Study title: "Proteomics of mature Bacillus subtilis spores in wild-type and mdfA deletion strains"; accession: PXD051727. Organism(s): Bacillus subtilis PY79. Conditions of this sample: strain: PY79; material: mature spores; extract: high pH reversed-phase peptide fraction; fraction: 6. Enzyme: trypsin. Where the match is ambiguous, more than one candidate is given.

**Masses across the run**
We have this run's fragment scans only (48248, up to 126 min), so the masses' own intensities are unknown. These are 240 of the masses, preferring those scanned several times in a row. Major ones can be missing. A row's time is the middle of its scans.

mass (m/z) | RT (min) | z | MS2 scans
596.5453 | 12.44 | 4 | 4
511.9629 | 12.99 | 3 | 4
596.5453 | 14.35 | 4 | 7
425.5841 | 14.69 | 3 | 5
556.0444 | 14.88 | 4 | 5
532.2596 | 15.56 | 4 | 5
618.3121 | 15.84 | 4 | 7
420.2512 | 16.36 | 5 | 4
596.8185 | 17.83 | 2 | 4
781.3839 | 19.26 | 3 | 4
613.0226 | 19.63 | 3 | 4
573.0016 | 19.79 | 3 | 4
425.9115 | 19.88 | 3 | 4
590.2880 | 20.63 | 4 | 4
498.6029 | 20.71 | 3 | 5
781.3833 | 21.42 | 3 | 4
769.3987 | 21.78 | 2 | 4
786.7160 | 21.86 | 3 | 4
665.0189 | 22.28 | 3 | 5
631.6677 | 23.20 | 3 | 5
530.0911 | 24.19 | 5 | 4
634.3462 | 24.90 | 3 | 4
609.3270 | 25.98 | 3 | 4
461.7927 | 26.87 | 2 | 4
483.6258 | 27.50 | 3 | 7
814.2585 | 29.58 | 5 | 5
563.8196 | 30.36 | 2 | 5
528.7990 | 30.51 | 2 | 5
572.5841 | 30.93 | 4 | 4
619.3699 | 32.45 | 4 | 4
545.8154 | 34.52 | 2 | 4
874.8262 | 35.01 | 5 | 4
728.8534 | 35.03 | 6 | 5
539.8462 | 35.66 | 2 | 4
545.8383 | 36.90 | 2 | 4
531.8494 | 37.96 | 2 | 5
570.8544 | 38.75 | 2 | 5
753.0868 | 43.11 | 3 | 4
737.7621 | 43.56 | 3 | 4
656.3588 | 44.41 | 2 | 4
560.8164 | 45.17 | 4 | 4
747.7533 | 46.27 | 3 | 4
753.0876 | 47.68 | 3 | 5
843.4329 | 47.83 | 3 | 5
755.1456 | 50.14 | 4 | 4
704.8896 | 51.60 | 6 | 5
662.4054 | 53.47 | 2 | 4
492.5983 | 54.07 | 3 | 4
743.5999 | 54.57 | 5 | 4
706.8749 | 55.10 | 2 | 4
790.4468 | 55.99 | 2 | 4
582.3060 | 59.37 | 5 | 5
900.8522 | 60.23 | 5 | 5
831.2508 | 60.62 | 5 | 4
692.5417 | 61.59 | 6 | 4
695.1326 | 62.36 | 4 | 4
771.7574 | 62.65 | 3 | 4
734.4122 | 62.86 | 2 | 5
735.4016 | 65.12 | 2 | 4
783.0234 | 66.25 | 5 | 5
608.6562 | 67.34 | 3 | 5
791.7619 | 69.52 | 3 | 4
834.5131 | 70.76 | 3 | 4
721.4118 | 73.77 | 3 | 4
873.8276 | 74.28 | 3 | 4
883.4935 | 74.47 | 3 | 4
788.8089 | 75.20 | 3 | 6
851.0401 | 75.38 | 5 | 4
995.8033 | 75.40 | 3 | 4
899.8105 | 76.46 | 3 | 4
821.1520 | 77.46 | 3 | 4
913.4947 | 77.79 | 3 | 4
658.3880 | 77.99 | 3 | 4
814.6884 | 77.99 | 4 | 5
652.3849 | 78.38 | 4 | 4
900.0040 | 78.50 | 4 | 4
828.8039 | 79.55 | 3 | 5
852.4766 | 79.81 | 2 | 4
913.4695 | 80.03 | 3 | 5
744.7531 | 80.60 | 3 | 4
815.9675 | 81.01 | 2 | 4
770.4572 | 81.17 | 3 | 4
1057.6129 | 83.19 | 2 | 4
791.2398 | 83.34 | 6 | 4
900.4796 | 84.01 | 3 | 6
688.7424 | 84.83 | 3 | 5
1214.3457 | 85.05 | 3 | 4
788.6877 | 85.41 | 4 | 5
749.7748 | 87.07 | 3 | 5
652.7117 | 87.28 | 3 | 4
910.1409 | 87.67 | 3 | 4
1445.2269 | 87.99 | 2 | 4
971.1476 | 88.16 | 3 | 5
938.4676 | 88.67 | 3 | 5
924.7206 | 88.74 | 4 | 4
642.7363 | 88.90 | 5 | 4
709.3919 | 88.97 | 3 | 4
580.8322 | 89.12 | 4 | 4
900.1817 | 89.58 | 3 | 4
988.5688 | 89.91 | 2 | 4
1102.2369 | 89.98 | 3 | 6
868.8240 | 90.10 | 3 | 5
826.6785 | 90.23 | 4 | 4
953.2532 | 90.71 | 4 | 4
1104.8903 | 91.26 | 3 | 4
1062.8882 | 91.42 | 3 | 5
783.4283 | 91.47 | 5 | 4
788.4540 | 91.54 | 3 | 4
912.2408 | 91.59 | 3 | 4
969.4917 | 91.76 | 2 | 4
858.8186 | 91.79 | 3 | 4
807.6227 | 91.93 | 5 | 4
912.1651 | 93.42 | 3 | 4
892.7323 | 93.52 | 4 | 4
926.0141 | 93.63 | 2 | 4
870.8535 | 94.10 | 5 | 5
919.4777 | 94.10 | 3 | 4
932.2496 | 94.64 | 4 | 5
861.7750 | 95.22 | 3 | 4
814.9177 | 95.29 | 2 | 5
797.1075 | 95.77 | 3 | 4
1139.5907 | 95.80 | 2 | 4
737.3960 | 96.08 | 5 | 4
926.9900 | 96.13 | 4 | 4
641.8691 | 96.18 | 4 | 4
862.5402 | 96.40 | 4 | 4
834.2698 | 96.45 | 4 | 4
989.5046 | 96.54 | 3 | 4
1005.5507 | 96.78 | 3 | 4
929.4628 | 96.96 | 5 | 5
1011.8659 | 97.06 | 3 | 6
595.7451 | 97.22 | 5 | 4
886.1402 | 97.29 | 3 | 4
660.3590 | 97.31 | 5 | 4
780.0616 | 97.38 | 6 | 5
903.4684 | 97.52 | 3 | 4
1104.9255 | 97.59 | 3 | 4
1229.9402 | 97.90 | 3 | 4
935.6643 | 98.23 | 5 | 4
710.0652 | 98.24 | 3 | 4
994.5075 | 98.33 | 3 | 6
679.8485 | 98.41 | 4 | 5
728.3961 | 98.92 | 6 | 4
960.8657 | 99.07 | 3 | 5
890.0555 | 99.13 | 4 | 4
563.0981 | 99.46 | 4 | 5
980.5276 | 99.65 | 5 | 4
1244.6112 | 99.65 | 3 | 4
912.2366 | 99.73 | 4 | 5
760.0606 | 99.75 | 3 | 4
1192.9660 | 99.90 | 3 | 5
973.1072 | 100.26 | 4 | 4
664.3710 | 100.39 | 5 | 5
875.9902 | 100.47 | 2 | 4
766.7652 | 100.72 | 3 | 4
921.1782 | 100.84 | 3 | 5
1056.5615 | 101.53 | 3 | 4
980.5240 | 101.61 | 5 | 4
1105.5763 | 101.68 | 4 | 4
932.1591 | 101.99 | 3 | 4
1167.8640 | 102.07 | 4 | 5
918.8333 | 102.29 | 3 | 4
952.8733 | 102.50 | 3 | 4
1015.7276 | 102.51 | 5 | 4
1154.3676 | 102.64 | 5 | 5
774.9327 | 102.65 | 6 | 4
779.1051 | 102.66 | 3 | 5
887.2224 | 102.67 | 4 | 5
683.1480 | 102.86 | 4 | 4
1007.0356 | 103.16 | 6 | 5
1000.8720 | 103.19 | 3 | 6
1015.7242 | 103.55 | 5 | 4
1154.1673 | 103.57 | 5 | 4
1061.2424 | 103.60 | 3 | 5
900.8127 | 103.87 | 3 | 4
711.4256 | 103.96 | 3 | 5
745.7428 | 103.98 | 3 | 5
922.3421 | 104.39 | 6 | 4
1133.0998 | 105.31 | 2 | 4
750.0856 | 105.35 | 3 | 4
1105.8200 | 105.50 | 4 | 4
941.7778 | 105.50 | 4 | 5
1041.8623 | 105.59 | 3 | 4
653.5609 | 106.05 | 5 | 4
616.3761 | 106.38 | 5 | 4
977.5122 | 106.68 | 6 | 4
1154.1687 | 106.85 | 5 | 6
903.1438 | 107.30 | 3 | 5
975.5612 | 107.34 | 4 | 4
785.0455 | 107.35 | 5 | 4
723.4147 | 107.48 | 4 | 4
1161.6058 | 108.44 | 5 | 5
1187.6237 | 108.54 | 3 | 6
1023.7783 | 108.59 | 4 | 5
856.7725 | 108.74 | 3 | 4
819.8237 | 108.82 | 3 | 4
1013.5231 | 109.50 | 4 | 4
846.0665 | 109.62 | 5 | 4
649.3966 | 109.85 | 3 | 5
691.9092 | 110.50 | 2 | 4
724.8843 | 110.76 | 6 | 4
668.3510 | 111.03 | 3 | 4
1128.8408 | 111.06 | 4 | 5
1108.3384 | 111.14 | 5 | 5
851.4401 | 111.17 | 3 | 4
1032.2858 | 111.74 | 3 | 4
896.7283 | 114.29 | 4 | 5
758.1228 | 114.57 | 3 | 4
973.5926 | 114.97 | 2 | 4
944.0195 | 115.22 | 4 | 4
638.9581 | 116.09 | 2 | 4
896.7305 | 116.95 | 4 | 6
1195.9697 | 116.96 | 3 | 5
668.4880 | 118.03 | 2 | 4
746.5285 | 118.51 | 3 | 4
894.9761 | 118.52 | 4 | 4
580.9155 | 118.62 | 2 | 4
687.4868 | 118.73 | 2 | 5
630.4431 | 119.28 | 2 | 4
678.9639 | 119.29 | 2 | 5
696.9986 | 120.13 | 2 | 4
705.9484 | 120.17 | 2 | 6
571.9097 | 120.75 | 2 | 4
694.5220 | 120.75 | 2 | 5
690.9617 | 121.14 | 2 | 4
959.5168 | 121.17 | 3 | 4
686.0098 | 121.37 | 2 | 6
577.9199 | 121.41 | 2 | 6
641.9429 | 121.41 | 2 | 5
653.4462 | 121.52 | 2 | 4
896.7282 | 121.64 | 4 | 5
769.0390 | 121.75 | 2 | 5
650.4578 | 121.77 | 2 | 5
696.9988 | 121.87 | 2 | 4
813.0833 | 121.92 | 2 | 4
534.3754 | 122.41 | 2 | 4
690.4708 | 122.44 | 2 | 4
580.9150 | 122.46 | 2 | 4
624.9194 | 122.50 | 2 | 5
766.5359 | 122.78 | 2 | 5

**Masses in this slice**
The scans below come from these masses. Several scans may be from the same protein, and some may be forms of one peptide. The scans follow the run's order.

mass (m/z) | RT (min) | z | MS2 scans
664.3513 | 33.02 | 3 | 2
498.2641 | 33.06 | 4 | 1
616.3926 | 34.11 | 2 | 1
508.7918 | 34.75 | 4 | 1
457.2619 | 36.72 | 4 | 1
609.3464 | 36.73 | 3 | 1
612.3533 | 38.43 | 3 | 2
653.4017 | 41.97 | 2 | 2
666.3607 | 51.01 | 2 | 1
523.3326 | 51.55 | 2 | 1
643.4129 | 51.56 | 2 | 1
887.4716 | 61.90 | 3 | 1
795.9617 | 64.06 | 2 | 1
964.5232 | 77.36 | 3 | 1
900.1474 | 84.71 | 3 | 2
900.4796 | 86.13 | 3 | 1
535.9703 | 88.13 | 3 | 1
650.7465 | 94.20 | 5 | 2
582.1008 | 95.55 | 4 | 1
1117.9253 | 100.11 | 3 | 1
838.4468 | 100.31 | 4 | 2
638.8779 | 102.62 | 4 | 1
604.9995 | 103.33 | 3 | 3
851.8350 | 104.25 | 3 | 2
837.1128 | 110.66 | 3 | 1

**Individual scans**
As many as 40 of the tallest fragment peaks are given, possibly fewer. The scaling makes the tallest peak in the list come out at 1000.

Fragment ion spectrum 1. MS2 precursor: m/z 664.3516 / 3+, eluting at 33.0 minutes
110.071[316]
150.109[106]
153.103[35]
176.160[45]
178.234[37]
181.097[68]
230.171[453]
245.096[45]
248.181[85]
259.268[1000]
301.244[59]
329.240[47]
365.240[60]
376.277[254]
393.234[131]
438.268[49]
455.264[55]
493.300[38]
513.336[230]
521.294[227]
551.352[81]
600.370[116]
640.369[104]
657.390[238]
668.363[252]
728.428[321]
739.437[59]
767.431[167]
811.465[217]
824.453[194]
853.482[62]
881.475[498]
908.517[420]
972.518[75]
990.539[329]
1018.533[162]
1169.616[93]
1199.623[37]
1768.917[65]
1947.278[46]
First choice: [TMT6plex]-YQFVGGHPM[Oxidation]AGSHK[TMT6plex] as its M+1 isotope
How sure: high
Matched peaks: 110.07 (imm(H)); 230.17 (whole tag); 245.10 (int. PM[Oxidation]); 365.24 (a1); 376.28 (y1); 393.23 (b1); 493.30 (a2); 513.34 (y2); 521.29 (b2); 600.37 (y3); 640.37 (a3); 657.39 (y4); 668.36 (b3); 728.43 (y5); 739.44 (a4); 767.43 (b4); 811.47 (y6-CH4SO); 824.45 (b5); 853.48 (a6); 881.48 (b6); 908.52 (y7-CH4SO); 972.52 (y7); 990.54 (a7); 1018.53 (b7)

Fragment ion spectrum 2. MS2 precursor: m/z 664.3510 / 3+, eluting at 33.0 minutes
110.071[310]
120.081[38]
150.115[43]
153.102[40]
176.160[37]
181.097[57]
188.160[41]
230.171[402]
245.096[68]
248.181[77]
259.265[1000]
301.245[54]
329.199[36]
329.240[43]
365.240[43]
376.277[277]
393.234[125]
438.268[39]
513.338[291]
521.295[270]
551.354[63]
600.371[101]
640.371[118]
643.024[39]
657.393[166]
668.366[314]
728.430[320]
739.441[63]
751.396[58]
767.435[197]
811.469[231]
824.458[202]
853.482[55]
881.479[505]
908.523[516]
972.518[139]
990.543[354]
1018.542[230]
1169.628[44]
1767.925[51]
First choice: [TMT6plex]-YQFVGGHPM[Oxidation]AGSHK[TMT6plex] as its M+1 isotope
How sure: high
Matched peaks: 110.07 (imm(H)); 120.08 (imm(F)); 230.17 (whole tag); 245.10 (int. PM[Oxidation]); 329.20 (y4 2+); 365.24 (a1); 376.28 (y1); 393.23 (b1); 513.34 (y2); 521.30 (b2); 600.37 (y3); 640.37 (a3); 657.39 (y4); 668.37 (b3); 728.43 (y5); 739.44 (a4); 767.44 (b4); 811.47 (y6-CH4SO); 824.46 (b5); 853.48 (a6); 881.48 (b6); 908.52 (y7-CH4SO); 972.52 (y7); 990.54 (a7); 1018.54 (b7)

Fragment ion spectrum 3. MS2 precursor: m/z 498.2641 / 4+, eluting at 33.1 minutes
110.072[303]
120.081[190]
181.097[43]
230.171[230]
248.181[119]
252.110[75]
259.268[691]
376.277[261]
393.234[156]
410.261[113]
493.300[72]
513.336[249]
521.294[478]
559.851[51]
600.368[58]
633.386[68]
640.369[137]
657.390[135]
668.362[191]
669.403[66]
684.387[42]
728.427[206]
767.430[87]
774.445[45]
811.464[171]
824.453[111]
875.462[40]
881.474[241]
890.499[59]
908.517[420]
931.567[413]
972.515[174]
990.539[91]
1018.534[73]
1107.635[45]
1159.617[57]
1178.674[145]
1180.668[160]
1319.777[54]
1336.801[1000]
First choice: [TMT6plex]-YQFVGGHPM[Oxidation]AGSHK[TMT6plex]
How sure: high
Matched peaks: 110.07 (imm(H)); 120.08 (imm(F)); 230.17 (whole tag); 252.11 (int. GGH); 376.28 (y1); 393.23 (b1); 493.30 (a2); 513.34 (y2); 521.29 (b2); 600.37 (y3); 640.37 (a3); 657.39 (y4); 668.36 (b3); 728.43 (y5); 767.43 (b4); 811.46 (y6-CH4SO); 824.45 (b5); 875.46 (y6); 881.47 (b6); 908.52 (y7-CH4SO); 972.52 (y7); 990.54 (a7); 1018.53 (b7); 1159.62 (y10-CH4SO)

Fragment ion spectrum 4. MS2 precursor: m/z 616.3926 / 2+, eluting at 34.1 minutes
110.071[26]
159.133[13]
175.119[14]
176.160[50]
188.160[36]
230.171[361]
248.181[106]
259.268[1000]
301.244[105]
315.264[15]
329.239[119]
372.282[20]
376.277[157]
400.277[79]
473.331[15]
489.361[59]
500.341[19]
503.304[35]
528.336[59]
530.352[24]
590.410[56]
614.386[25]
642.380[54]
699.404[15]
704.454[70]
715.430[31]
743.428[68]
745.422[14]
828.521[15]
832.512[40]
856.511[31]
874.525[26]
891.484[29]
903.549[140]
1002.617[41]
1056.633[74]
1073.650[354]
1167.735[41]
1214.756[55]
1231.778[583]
First choice: [TMT6plex]-VAQNTLK[TMT6plex]
How sure: high
Matched peaks: 230.17 (whole tag); 301.24 (a1); 329.24 (b1); 372.28 (a2); 376.28 (y1); 400.28 (b2); 489.36 (y2); 500.34 (a3); 528.34 (b3); 590.41 (y3); 614.39 (a4); 642.38 (b4); 704.45 (y4); 715.43 (a5); 743.43 (b5); 828.52 (a6); 832.51 (y5); 856.51 (b6); 903.55 (y6); 1231.78 (parent)

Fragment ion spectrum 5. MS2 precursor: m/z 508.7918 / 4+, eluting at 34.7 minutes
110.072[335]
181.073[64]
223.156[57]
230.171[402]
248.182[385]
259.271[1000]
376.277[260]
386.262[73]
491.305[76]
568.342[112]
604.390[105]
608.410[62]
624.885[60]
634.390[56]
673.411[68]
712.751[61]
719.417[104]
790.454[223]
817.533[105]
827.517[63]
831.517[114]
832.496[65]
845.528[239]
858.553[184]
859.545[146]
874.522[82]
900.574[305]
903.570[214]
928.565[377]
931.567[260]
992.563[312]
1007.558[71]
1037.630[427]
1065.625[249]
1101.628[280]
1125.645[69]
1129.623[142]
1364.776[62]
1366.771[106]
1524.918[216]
First choice: [TMT6plex]-GK[TMT6plex]GGSM[Oxidation]HIADLDK[TMT6plex]
How sure: high
Matched peaks: 110.07 (imm(H)); 230.17 (whole tag); 376.28 (y1); 491.31 (y2); 604.39 (y3); 719.42 (y4); 790.45 (y5); 817.53 (a5); 827.52 (b5-H2O); 845.53 (b5); 928.57 (b6-CH4SO); 992.56 (b6); 1065.63 (b7-CH4SO); 1101.63 (a7); 1129.62 (b7); 1364.78 (b10-CH4SO)

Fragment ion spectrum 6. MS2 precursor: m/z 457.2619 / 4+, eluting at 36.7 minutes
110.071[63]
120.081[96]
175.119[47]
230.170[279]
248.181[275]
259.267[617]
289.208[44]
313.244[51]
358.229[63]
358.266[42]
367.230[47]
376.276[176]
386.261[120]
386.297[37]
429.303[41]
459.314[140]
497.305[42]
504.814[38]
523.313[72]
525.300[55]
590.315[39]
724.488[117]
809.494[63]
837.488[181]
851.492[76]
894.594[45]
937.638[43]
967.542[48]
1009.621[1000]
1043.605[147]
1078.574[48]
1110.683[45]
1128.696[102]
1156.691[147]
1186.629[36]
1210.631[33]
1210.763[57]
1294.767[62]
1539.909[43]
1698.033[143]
First choice: [TMT6plex]-HK[TMT6plex]LGDFM[Oxidation]M[Oxidation]K[TMT6plex]
How sure: high
Matched peaks: 110.07 (imm(H)); 120.08 (imm(F)); 230.17 (whole tag); 358.27 (y1-H2O); 367.23 (b1); 376.28 (y1); 459.31 (y2-CH4SO); 523.31 (y2); 724.49 (b2); 894.59 (b4); 1009.62 (b5); 1128.70 (a6); 1156.69 (b6)

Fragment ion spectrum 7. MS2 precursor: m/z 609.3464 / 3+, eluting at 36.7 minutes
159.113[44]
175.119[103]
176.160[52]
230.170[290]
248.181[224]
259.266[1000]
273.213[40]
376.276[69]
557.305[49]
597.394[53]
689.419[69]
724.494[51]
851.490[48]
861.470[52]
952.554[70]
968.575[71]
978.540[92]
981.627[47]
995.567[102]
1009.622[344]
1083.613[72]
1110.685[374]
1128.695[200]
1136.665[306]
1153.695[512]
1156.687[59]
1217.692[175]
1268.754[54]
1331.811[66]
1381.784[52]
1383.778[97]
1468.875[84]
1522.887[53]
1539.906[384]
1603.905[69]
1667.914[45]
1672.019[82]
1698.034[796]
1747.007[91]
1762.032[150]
Same neutral mass as scan 6, at another charge and at about the same time. Recurring here: that scan's b2, b5, b6 and y1.
First choice: [TMT6plex]-HK[TMT6plex]LGDFM[Oxidation]M[Oxidation]K[TMT6plex]
How sure: fairly high
Matched peaks: 230.17 (whole tag); 376.28 (y1); 724.49 (b2); 981.63 (a5); 1009.62 (b5); 1128.70 (a6); 1156.69 (b6)

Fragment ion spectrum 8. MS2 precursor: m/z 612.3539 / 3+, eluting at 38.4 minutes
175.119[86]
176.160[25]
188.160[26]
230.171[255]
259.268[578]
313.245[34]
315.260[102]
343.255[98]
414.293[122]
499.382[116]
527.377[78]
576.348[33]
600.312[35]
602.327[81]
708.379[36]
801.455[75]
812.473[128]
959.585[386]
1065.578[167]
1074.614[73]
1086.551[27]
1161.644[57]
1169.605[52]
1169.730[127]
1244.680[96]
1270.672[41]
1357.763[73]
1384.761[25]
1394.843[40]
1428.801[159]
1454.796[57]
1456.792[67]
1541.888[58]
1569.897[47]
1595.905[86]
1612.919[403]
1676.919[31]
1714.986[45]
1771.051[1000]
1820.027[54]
First choice: [TMT6plex]-IAIM[Oxidation]SDK[TMT6plex]PQTTR
How sure: high
Matched peaks: 175.12 (y1); 230.17 (whole tag); 315.26 (a1); 343.26 (b1); 414.29 (b2); 499.38 (a3); 527.38 (b3); 602.33 (y5); 812.47 (b6-CH4SO); 959.59 (y6); 1074.61 (y7); 1161.64 (y8); 1169.73 (b7-CH4SO); 1244.68 (y9-CH4SO); 1357.76 (y10-CH4SO); 1394.84 (b9-CH4SO); 1428.80 (y11-CH4SO); 1541.89 (b10-H2O)

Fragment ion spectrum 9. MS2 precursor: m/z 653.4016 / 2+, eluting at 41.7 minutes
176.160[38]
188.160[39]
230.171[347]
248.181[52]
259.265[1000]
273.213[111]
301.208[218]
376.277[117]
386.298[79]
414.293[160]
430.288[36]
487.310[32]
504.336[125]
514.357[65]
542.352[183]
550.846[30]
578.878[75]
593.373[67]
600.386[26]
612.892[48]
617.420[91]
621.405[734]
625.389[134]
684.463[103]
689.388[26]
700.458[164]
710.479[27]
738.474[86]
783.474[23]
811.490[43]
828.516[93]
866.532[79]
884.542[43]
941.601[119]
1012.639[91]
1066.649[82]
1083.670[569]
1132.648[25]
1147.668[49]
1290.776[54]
First choice: [TMT6plex]-ALQM[Oxidation]IQK[TMT6plex]
How sure: high
Matched peaks: 230.17 (whole tag); 273.21 (a1); 301.21 (b1); 376.28 (y1); 386.30 (a2); 414.29 (b2); 487.31 (y2-NH3); 504.34 (y2); 514.36 (a3); 542.35 (b3); 617.42 (y3); 621.41 (parent-CH4SO 2+); 625.39 (b4-CH4SO); 689.39 (b4); 700.46 (y4-CH4SO); 738.47 (b5-CH4SO); 828.52 (y5-CH4SO); 866.53 (b6-CH4SO); 941.60 (y6-CH4SO)

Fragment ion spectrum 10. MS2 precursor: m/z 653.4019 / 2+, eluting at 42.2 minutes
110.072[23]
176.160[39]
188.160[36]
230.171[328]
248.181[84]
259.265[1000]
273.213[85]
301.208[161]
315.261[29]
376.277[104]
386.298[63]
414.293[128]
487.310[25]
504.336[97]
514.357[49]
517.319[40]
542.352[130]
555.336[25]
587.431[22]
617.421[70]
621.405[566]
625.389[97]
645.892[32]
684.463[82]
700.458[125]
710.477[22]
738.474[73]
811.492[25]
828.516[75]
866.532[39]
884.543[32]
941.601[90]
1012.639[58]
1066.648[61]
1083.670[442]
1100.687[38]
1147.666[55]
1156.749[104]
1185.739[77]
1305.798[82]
Same precursor as scan 9. Shared peaks include scan 9's b1, b2, b3, y1, y2 and y3.
First choice: [TMT6plex]-ALQM[Oxidation]IQK[TMT6plex]
How sure: high
Matched peaks: 230.17 (whole tag); 273.21 (a1); 301.21 (b1); 376.28 (y1); 386.30 (a2); 414.29 (b2); 487.31 (y2-NH3); 504.34 (y2); 514.36 (a3); 542.35 (b3); 617.42 (y3); 621.41 (parent-CH4SO 2+); 625.39 (b4-CH4SO); 700.46 (y4-CH4SO); 738.47 (b5-CH4SO); 828.52 (y5-CH4SO); 866.53 (b6-CH4SO); 941.60 (y6-CH4SO); 1305.80 (parent)

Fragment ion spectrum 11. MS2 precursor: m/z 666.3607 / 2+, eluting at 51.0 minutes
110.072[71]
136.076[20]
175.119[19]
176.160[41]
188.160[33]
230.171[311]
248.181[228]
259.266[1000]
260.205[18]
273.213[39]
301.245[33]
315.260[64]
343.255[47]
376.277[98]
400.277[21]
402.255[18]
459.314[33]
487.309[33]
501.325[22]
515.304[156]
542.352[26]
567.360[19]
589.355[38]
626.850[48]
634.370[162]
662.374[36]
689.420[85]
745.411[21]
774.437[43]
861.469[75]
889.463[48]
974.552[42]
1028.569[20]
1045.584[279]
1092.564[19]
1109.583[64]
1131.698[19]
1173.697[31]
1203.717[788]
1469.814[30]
Against scan 7, the neutral mass is about 494.31 Da lighter. Recurring here: scan 7's y1. Shifted by that mass: scan 7's b5 to 515.30 (b3 here), b6 to 662.37 (b4 here).
First choice: [TMT6plex]-LGDFM[Oxidation]M[Oxidation]K[TMT6plex]
How sure: medium
Matched peaks: 230.17 (whole tag); 315.26 (a1); 343.26 (b1); 376.28 (y1); 400.28 (b2); 459.31 (y2-CH4SO); 487.31 (a3); 515.30 (b3); 662.37 (b4); 745.41 (b5-CH4SO)

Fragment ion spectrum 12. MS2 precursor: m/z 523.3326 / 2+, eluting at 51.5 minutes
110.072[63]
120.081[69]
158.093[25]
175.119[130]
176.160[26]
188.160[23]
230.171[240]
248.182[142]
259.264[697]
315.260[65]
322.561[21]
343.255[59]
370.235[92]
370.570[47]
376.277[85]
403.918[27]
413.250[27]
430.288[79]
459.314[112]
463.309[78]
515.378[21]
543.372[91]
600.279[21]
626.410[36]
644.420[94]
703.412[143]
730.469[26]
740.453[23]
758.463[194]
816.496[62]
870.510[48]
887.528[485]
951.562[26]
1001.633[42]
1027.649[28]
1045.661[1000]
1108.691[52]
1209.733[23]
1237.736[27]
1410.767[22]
First choice: [TMT6plex]-ISITNIR
How sure: high
Matched peaks: 158.09 (y1-NH3); 175.12 (y1); 230.17 (whole tag); 315.26 (a1); 343.26 (b1); 430.29 (b2); 515.38 (a3); 543.37 (b3); 626.41 (b4-H2O); 644.42 (b4); 703.41 (y6); 730.47 (a5); 740.45 (b5-H2O); 758.46 (b5); 1045.66 (parent)

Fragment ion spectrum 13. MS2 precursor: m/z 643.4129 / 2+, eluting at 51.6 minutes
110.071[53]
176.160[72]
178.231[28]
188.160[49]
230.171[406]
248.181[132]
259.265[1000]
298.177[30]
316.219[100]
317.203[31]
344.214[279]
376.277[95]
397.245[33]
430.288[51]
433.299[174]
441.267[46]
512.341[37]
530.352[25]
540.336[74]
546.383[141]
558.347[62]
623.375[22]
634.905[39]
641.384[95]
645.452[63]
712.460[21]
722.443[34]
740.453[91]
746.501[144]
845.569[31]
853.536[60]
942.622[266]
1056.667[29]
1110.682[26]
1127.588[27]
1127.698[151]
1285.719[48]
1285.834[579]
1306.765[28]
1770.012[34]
First choice: [TMT6plex]-NPVTVIGK[TMT6plex]
How sure: high
Matched peaks: 230.17 (whole tag); 298.18 (int. PVT); 316.22 (a1); 344.21 (b1); 376.28 (y1); 397.25 (int. PVTV); 433.30 (y2); 441.27 (b2); 512.34 (a3); 540.34 (b3); 546.38 (y3); 623.38 (b4-H2O); 634.91 (parent-NH3 2+); 641.38 (b4); 645.45 (y4); 712.46 (a5); 722.44 (b5-H2O); 740.45 (b5); 746.50 (y5); 845.57 (y6); 853.54 (b6); 942.62 (y7); 1285.83 (parent)

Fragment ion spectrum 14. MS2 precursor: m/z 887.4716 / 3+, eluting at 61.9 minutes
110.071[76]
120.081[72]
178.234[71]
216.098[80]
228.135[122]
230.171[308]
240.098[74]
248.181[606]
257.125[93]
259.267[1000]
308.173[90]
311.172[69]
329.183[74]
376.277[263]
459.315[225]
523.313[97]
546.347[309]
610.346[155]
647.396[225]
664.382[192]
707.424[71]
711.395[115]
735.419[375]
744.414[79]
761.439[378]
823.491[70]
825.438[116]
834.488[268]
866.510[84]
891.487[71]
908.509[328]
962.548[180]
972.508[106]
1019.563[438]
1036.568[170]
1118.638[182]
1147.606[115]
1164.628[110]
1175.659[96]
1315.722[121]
First choice: LNTVVHAVQGVGASVQQFNTSM[Oxidation]K[TMT6plex]
How sure: high
Matched peaks: 110.07 (imm(H)); 120.08 (imm(F)); 216.10 (int. NT); 228.14 (b2); 230.17 (whole tag); 257.13 (int. QQ); 308.17 (int. VHA); 311.17 (b3-H2O); 329.18 (b3); 376.28 (y1); 459.32 (y2-CH4SO); 523.31 (y2); 546.35 (y3-CH4SO); 610.35 (y3); 647.40 (y4-CH4SO); 664.38 (b6); 707.42 (a7); 711.40 (y4); 735.42 (b7); 761.44 (y5-CH4SO); 825.44 (y5); 834.49 (b8); 908.51 (y6-CH4SO); 962.55 (b9); 972.51 (y6); 1019.56 (b10); 1036.57 (y7-CH4SO); 1118.64 (b11); 1164.63 (y8-CH4SO); 1175.66 (b12); 1315.72 (b14-H2O)

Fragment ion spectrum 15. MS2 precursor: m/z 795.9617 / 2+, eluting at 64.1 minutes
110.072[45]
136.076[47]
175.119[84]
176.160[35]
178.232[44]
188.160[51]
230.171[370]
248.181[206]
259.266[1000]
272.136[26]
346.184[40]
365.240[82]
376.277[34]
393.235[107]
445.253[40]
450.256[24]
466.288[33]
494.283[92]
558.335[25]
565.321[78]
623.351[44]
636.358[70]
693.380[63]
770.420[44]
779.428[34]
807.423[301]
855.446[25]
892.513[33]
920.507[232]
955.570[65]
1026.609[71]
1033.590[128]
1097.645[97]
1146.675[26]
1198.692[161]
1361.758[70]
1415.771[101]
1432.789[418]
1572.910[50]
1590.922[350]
First choice: [TMT6plex]-YTAAGNLLIVGNR
How sure: high
Matched peaks: 136.08 (imm(Y)); 175.12 (y1); 230.17 (whole tag); 272.14 (y2-NH3); 346.18 (y3); 365.24 (a1); 393.24 (b1); 445.25 (y4); 466.29 (a2); 494.28 (b2); 558.34 (y5); 565.32 (b3); 636.36 (b4); 693.38 (b5); 779.43 (a6); 807.42 (b6); 892.51 (a7); 920.51 (b7); 955.57 (y9); 1026.61 (y10); 1033.59 (b8); 1097.65 (y11); 1146.68 (b9); 1198.69 (y12); 1590.92 (parent)

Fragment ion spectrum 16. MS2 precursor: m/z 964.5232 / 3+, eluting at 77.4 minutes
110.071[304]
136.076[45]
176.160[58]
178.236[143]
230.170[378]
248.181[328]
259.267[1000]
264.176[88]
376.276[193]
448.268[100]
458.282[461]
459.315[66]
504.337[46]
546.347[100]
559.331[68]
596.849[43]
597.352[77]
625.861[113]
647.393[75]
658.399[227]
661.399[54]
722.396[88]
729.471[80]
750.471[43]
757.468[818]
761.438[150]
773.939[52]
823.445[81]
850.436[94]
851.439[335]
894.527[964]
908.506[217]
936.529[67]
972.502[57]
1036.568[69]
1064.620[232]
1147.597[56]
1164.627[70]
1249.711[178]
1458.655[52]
First choice: [TMT6plex]-LN[Deamidated]TVVHAVQGVGASVQQFNTSM[Oxidation]K[TMT6plex] as its M+1 isotope
How sure: fairly high
Matched peaks: 110.07 (imm(H)); 230.17 (whole tag); 376.28 (y1); 458.28 (b2); 459.32 (y2-CH4SO); 546.35 (y3-CH4SO); 559.33 (b3); 596.85 (b9 2+); 597.35 (b9 2+ 13C); 647.39 (y4-CH4SO); 658.40 (b4); 729.47 (a5); 757.47 (b5); 761.44 (y5-CH4SO); 894.53 (b6); 908.51 (y6-CH4SO); 972.50 (y6); 1036.57 (y7-CH4SO); 1164.63 (y8-CH4SO); 1249.71 (b10)

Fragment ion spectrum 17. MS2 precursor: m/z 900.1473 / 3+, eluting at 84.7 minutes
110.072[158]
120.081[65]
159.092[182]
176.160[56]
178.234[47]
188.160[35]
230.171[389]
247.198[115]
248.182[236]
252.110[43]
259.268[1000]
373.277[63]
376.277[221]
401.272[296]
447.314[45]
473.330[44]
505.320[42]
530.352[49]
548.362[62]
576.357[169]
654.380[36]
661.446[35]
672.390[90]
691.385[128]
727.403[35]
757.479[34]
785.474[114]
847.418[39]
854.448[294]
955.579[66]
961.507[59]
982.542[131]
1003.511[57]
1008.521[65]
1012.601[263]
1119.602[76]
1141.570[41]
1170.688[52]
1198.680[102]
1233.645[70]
First choice: [TMT6plex]-GM[Oxidation]LGAN[Deamidated]GIVGGGFTLAC[Carbamidomethyl]GSALTAK[TMT6plex]
How sure: low
Matched peaks: 120.08 (imm(F)); 230.17 (whole tag); 376.28 (y1); 447.31 (y2); 530.35 (y3-H2O); 548.36 (y3); 661.45 (y4); 847.42 (b7)

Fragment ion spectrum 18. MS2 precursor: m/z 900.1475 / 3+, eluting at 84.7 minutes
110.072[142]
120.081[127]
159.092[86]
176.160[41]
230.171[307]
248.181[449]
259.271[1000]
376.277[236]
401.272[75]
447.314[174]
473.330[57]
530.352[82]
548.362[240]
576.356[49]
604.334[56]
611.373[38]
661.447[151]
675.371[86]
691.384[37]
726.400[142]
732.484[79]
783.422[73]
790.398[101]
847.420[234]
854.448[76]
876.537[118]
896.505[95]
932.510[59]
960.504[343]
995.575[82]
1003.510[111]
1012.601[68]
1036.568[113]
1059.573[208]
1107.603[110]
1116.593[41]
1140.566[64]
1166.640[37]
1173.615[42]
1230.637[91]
First choice: [TMT6plex]-GM[Oxidation]LGAN[Deamidated]GIVGGGFTLAC[Carbamidomethyl]GSALTAK[TMT6plex]
How sure: high
Matched peaks: 120.08 (imm(F)); 230.17 (whole tag); 376.28 (y1); 447.31 (y2); 530.35 (y3-H2O); 548.36 (y3); 604.33 (b4); 611.37 (b5-CH4SO); 661.45 (y4); 675.37 (b5); 726.40 (y12-NH3 2+); 732.48 (y5); 783.42 (y14-NH3 2+); 790.40 (b6); 847.42 (b7); 876.54 (y7); 896.51 (b8-CH4SO); 932.51 (a8); 960.50 (b8); 995.58 (b9-CH4SO); 1036.57 (y8); 1059.57 (b9); 1107.60 (y9); 1116.59 (b10); 1166.64 (b12-CH4SO); 1173.62 (b11); 1230.64 (b12)

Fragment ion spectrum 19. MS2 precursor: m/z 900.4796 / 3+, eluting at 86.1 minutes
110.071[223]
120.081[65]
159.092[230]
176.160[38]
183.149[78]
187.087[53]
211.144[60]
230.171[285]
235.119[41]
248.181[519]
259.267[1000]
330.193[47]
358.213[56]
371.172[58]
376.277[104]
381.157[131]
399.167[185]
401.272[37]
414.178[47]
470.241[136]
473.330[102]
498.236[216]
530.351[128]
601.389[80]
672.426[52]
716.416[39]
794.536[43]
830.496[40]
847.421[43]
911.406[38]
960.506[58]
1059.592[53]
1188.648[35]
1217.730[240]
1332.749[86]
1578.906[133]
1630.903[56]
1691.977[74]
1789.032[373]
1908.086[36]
First choice: [TMT6plex]-GM[Oxidation]LGAN[Deamidated]GIVGGGFTLAC[Carbamidomethyl]GSALTAK[TMT6plex] as its M+1 isotope
How sure: very low
Runners-up: [TMT6plex]-K[TMT6plex]ENC[Carbamidomethyl]NGLVAVGGGSSM[Oxidation]DTAK[TMT6plex] as its M+1 isotope [very low]
Matched peaks, taking the likeliest candidate: 120.08 (imm(F)); 230.17 (whole tag); 376.28 (y1); 530.35 (y3-H2O); 847.42 (b7); 960.51 (b8)

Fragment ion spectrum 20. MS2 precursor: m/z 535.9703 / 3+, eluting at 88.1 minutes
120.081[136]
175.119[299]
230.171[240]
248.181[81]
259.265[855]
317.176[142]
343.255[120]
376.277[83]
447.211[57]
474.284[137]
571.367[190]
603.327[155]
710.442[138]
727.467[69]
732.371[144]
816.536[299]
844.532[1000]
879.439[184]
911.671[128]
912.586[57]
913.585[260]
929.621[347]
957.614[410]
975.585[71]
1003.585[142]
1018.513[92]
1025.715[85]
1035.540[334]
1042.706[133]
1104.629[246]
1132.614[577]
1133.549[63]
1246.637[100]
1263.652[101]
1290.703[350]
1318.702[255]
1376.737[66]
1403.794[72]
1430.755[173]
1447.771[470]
First choice: [TMT6plex]-ILDRFEEWIR
How sure: high
Matched peaks: 120.08 (imm(F)); 175.12 (y1); 230.17 (whole tag); 343.26 (b1); 474.28 (y3); 571.37 (b3); 603.33 (y4); 710.44 (b4-NH3); 727.47 (b4); 732.37 (y5); 879.44 (y6); 975.59 (a6); 1003.59 (b6); 1018.51 (y7-NH3); 1035.54 (y7); 1104.63 (a7); 1132.61 (b7); 1133.55 (y8-NH3); 1263.65 (y9); 1290.70 (a8); 1318.70 (b8)

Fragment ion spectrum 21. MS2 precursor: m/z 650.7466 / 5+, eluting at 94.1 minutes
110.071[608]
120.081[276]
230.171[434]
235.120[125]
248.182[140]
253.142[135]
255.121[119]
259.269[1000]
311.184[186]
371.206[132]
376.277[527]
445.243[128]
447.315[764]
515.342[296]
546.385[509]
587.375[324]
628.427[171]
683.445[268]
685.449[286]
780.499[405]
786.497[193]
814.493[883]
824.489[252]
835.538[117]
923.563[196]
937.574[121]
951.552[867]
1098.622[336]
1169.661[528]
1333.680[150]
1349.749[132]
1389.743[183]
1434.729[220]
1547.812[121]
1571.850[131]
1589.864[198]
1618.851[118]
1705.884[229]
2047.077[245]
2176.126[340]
First choice: no confident match

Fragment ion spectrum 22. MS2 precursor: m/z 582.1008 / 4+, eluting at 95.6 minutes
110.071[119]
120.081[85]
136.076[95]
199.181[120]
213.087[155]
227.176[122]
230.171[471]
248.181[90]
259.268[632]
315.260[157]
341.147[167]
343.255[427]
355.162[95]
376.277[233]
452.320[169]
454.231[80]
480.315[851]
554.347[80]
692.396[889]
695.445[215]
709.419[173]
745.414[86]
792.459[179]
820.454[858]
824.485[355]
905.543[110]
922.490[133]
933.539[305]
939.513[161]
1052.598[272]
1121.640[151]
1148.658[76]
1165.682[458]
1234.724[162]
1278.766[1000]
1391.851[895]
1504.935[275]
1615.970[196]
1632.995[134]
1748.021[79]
First choice: [TMT6plex]-IHPDQLLLLIDEYRK[TMT6plex] as its M+1 isotope
How sure: high
Matched peaks: 110.07 (imm(H)); 136.08 (imm(Y)); 199.18 (int. LL-CO); 213.09 (int. PD); 227.18 (int. LL); 230.17 (whole tag); 315.26 (a1); 341.15 (int. PDQ); 343.26 (b1); 376.28 (y1); 452.32 (a2); 454.23 (int. PDQL); 480.32 (b2); 692.40 (b4); 695.45 (y3); 792.46 (a5); 820.45 (b5); 824.49 (y4); 905.54 (a6); 922.49 (y5-NH3); 933.54 (b6); 939.51 (y5); 1052.60 (y6); 1148.66 (y7-NH3); 1165.68 (y7); 1278.77 (y8); 1391.85 (y9); 1504.94 (y10); 1615.97 (y11-NH3); 1633.00 (y11); 1748.02 (y12)

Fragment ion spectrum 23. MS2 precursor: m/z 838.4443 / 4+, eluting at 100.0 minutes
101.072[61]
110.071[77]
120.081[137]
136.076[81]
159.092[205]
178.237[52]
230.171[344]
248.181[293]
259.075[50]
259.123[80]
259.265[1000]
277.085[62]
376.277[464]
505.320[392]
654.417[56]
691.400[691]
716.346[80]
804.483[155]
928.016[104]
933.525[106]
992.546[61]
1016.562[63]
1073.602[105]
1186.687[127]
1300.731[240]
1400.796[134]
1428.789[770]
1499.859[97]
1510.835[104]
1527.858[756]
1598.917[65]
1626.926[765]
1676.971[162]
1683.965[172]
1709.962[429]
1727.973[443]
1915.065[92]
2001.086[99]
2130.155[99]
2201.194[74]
First choice: [TMT6plex]-ENQDK[TMT6plex]INQVVTWSQAAM[Oxidation]EIWEK[TMT6plex]
How sure: high
Matched peaks: 101.07 (imm(Q)); 159.09 (imm(W)); 230.17 (whole tag); 259.08 (int. M[Oxidation]E-H2O); 277.09 (int. M[Oxidation]E); 376.28 (y1); 505.32 (y2); 691.40 (y3); 716.35 (b4); 804.48 (y4); 933.53 (y5); 1016.56 (y6-CH4SO); 1073.60 (b5); 1186.69 (b6); 1300.73 (b7); 1400.80 (a8); 1428.79 (b8); 1499.86 (a9); 1510.84 (b9-NH3); 1527.86 (b9); 1626.93 (b10); 1709.96 (b11-H2O); 1727.97 (b11); 2001.09 (b13)

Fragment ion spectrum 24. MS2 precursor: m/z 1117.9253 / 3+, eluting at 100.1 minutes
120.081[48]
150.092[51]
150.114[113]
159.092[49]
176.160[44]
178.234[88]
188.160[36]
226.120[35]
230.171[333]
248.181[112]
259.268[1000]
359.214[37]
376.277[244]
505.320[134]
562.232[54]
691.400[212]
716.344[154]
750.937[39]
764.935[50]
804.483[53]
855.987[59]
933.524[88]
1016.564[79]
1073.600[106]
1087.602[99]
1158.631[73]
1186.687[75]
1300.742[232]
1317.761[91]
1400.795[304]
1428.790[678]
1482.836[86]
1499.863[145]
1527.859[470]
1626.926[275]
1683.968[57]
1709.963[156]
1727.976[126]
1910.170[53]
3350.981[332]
First choice: [TMT6plex]-ENQDK[TMT6plex]INQVVTWSQAAM[Oxidation]EIWEK[TMT6plex] as its M+1 isotope
How sure: fairly high
Runners-up: [TMT6plex]-ENQDK[TMT6plex]INQVVTWSQ[Deamidated]AAM[Oxidation]EIWEK[TMT6plex] [very low]; [TMT6plex]-ENQDK[TMT6plex]INQVVTW[Oxidation]SQAAMEIWEK[TMT6plex] as its M+1 isotope [very low]
Matched peaks, taking the likeliest candidate: 159.09 (imm(W)); 230.17 (whole tag); 359.21 (b1); 376.28 (y1); 505.32 (y2); 691.40 (y3); 716.34 (b4); 804.48 (y4); 933.52 (y5); 1016.56 (y6-CH4SO); 1073.60 (b5); 1087.60 (y7-CH4SO); 1186.69 (b6); 1400.80 (a8); 1428.79 (b8); 1499.86 (a9); 1527.86 (b9); 1626.93 (b10); 1709.96 (b11-H2O); 1727.98 (b11)

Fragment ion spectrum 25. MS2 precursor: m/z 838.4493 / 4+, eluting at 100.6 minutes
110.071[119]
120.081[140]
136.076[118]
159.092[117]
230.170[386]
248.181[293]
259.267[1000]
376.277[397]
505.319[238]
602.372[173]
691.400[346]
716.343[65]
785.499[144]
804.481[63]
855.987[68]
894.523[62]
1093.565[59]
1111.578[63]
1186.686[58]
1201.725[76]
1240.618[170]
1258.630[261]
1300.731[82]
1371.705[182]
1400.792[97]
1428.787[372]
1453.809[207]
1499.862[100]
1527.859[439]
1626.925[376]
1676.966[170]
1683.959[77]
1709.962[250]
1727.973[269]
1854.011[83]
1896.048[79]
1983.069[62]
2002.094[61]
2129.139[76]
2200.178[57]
The same precursor as scan 23. Shared peaks include scan 23's b8, b9, b10, b11, y1, y2, y3 and y4.
First choice: [TMT6plex]-ENQDK[TMT6plex]INQVVTWSQAAM[Oxidation]EIWEK[TMT6plex]
How sure: high
Matched peaks: 159.09 (imm(W)); 230.17 (whole tag); 376.28 (y1); 505.32 (y2); 691.40 (y3); 716.34 (b4); 804.48 (y4); 1186.69 (b6); 1300.73 (b7); 1400.79 (a8); 1428.79 (b8); 1499.86 (a9); 1527.86 (b9); 1626.93 (b10); 1709.96 (b11-H2O); 1727.97 (b11); 1896.05 (b12-H2O); 1983.07 (b13-H2O); 2129.14 (b14); 2200.18 (b15)

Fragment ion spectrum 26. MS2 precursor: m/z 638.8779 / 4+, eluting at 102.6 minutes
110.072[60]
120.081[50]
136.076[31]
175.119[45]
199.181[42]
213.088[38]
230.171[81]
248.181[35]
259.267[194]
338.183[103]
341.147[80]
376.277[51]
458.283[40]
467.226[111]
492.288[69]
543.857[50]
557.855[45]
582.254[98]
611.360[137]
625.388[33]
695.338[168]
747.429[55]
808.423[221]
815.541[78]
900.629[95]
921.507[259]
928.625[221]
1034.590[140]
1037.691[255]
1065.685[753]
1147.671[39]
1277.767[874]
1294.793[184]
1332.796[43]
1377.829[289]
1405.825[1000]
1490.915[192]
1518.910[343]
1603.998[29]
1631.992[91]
First choice: [TMT6plex]-IDK[TMT6plex]IHPDQLLLLIDEYR
How sure: high
Matched peaks: 110.07 (imm(H)); 136.08 (imm(Y)); 175.12 (y1); 213.09 (int. PD); 230.17 (whole tag); 338.18 (y2); 341.15 (int. PDQ); 458.28 (b2); 467.23 (y3); 582.25 (y4); 695.34 (y5); 808.42 (y6); 815.54 (b3); 900.63 (a4); 921.51 (y7); 928.63 (b4); 1034.59 (y8); 1037.69 (a5); 1065.69 (b5); 1147.67 (y9); 1277.77 (b7); 1377.83 (a8); 1405.83 (b8); 1490.92 (a9); 1518.91 (b9); 1604.00 (a10); 1631.99 (b10)

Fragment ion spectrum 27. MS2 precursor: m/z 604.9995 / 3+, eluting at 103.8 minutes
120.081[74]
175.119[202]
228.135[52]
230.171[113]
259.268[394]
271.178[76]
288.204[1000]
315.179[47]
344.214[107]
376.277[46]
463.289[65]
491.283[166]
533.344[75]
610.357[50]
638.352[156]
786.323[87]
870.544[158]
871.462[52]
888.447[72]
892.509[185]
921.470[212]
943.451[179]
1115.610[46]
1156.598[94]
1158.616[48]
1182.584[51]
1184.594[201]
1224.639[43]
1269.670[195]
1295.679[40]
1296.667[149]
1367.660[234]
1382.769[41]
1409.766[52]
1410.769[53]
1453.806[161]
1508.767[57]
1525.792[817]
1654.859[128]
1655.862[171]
First choice: no confident match

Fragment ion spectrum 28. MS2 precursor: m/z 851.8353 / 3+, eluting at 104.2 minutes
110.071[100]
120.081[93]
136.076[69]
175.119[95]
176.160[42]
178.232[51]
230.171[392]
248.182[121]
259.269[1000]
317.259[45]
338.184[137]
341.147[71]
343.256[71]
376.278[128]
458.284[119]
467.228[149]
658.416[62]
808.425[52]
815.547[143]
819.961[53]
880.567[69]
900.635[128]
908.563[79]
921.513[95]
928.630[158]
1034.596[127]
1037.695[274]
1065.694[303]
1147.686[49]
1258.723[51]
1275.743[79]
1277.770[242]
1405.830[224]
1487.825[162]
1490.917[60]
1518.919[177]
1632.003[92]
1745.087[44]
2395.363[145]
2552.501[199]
First choice: [TMT6plex]-IDK[TMT6plex]IHPDQLLLLIDEYR as its M+1 isotope
How sure: high
Matched peaks: 110.07 (imm(H)); 136.08 (imm(Y)); 175.12 (y1); 230.17 (whole tag); 338.18 (y2); 341.15 (int. PDQ); 343.26 (b1); 458.28 (b2); 467.23 (y3); 808.43 (y6); 815.55 (b3); 900.64 (a4); 921.51 (y7); 928.63 (b4); 1034.60 (y8); 1037.70 (a5); 1065.69 (b5); 1147.69 (y9); 1258.72 (y10-NH3); 1275.74 (y10); 1277.77 (b7); 1405.83 (b8); 1487.83 (y12); 1490.92 (a9); 1518.92 (b9); 1632.00 (b10); 1745.09 (b11); 2552.50 (parent)

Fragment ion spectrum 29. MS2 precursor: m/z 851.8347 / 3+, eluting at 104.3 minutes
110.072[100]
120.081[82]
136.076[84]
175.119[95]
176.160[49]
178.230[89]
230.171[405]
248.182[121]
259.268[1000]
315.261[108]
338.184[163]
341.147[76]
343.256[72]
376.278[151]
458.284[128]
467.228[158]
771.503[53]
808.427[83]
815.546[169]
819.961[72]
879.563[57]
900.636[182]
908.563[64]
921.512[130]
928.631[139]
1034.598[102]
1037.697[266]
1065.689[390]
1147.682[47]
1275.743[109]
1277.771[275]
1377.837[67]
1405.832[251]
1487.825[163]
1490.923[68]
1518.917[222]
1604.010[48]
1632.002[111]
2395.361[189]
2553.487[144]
First choice: [TMT6plex]-IDK[TMT6plex]IHPDQLLLLIDEYR as its M+1 isotope
How sure: high
Matched peaks: 110.07 (imm(H)); 136.08 (imm(Y)); 175.12 (y1); 230.17 (whole tag); 315.26 (a1); 338.18 (y2); 341.15 (int. PDQ); 343.26 (b1); 458.28 (b2); 467.23 (y3); 808.43 (y6); 815.55 (b3); 900.64 (a4); 921.51 (y7); 928.63 (b4); 1034.60 (y8); 1037.70 (a5); 1065.69 (b5); 1147.68 (y9); 1275.74 (y10); 1277.77 (b7); 1377.84 (a8); 1405.83 (b8); 1487.83 (y12); 1490.92 (a9); 1518.92 (b9); 1604.01 (a10); 1632.00 (b10)

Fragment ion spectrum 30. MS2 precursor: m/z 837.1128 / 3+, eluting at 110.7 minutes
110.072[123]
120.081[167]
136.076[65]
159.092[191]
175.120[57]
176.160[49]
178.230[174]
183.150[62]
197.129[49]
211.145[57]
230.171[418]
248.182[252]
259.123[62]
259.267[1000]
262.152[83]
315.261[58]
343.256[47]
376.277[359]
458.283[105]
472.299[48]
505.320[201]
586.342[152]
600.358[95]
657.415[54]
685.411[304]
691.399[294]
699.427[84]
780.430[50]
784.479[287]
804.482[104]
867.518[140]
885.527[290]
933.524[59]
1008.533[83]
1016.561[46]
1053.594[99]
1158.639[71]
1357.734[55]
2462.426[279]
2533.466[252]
First choice: [TMT6plex]-IN[Deamidated]QVVTWSQAAM[Oxidation]EIWEK[TMT6plex] as its M+1 isotope
How sure: fairly high
Matched peaks: 159.09 (imm(W)); 230.17 (whole tag); 315.26 (a1); 343.26 (b1); 376.28 (y1); 458.28 (b2); 505.32 (y2); 586.34 (b3); 657.42 (a4); 685.41 (b4); 691.40 (y3); 784.48 (b5); 804.48 (y4); 867.52 (b6-H2O); 885.53 (b6); 933.52 (y5); 1016.56 (y6-CH4SO); 1053.59 (b7-H2O); 1158.64 (b8); 1357.73 (b10)

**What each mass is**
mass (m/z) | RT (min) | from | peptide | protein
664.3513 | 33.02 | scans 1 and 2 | [TMT6plex]-YQFVGGHPM[Oxidation]AGSHK[TMT6plex] as its M+1 isotope | tyrA
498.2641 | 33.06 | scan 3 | [TMT6plex]-YQFVGGHPM[Oxidation]AGSHK[TMT6plex] | tyrA
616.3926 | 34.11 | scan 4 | [TMT6plex]-VAQNTLK[TMT6plex] | era
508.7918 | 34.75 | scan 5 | [TMT6plex]-GK[TMT6plex]GGSM[Oxidation]HIADLDK[TMT6plex] | acoA
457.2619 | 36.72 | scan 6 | [TMT6plex]-HK[TMT6plex]LGDFM[Oxidation]M[Oxidation]K[TMT6plex] | era
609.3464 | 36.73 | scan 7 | [TMT6plex]-HK[TMT6plex]LGDFM[Oxidation]M[Oxidation]K[TMT6plex] | era
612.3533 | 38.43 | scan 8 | [TMT6plex]-IAIM[Oxidation]SDK[TMT6plex]PQTTR | era
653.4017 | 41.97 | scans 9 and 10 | [TMT6plex]-ALQM[Oxidation]IQK[TMT6plex] | ytoI
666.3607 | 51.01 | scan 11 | [TMT6plex]-LGDFM[Oxidation]M[Oxidation]K[TMT6plex] (uncertain) | era, if the peptide is right
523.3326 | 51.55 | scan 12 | [TMT6plex]-ISITNIR | tyrA
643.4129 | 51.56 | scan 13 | [TMT6plex]-NPVTVIGK[TMT6plex] | ytoI
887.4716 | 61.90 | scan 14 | LNTVVHAVQGVGASVQQFNTSM[Oxidation]K[TMT6plex] | ytxG
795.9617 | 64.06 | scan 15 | [TMT6plex]-YTAAGNLLIVGNR | ytoI
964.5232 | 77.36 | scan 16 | [TMT6plex]-LN[Deamidated]TVVHAVQGVGASVQQFNTSM[Oxidation]K[TMT6plex] as its M+1 isotope | ytxG
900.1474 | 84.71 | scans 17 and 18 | [TMT6plex]-GM[Oxidation]LGAN[Deamidated]GIVGGGFTLAC[Carbamidomethyl]GSALTAK[TMT6plex] | acoA
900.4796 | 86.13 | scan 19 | [TMT6plex]-GM[Oxidation]LGAN[Deamidated]GIVGGGFTLAC[Carbamidomethyl]GSALTAK[TMT6plex] as its M+1 isotope (only a guess) | acoA, if the peptide is right
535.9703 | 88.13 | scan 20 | [TMT6plex]-ILDRFEEWIR | tyrA
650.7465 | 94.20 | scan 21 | unlabelled | -
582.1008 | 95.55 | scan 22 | [TMT6plex]-IHPDQLLLLIDEYRK[TMT6plex] as its M+1 isotope | era
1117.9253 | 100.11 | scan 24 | [TMT6plex]-ENQDK[TMT6plex]INQVVTWSQAAM[Oxidation]EIWEK[TMT6plex] as its M+1 isotope (modification uncertain) | ytxG
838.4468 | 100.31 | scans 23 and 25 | [TMT6plex]-ENQDK[TMT6plex]INQVVTWSQAAM[Oxidation]EIWEK[TMT6plex] | ytxG
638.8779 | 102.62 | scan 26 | [TMT6plex]-IDK[TMT6plex]IHPDQLLLLIDEYR | era
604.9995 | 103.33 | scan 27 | unlabelled | -
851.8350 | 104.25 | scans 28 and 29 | [TMT6plex]-IDK[TMT6plex]IHPDQLLLLIDEYR as its M+1 isotope | era
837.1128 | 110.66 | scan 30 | [TMT6plex]-IN[Deamidated]QVVTWSQAAM[Oxidation]EIWEK[TMT6plex] as its M+1 isotope | ytxG

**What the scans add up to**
- Scans 1, 2, 3, 12 and 20: 3 peptides of Prephenate dehydrogenase (tyrA, A3F3G2). These scans cover residues 118-131, 247-256 and 324-330 of its 371 residues.
- Scans 4, 6, 7, 8, 22, 26, 28 and 29: 5 peptides of GTPase Era (era, P42182). These scans cover residues 33-44, 71-86 and 126-143 of its 301 residues. Scan 11 may belong here too.
- Scans 5 and 18: 2 peptides of Acetoin:2,6-dichlorophenolindophenol oxidoreductase subunit alpha (acoA, O31404). These scans cover residues 103-139 of its 333 residues. Scans 17 and 19 may belong here too.
- Scans 9, 10, 13 and 15: 3 peptides of Uncharacterized protein YtoI (ytoI, O34921). These scans cover residues 112-124, 259-266 and 305-311 of its 439 residues.
- Scans 14, 16, 23, 24, 25 and 30: 3 peptides of UPF0478 protein YtxG (ytxG, P40779). These scans cover residues 76-98 and 110-131 of its 140 residues.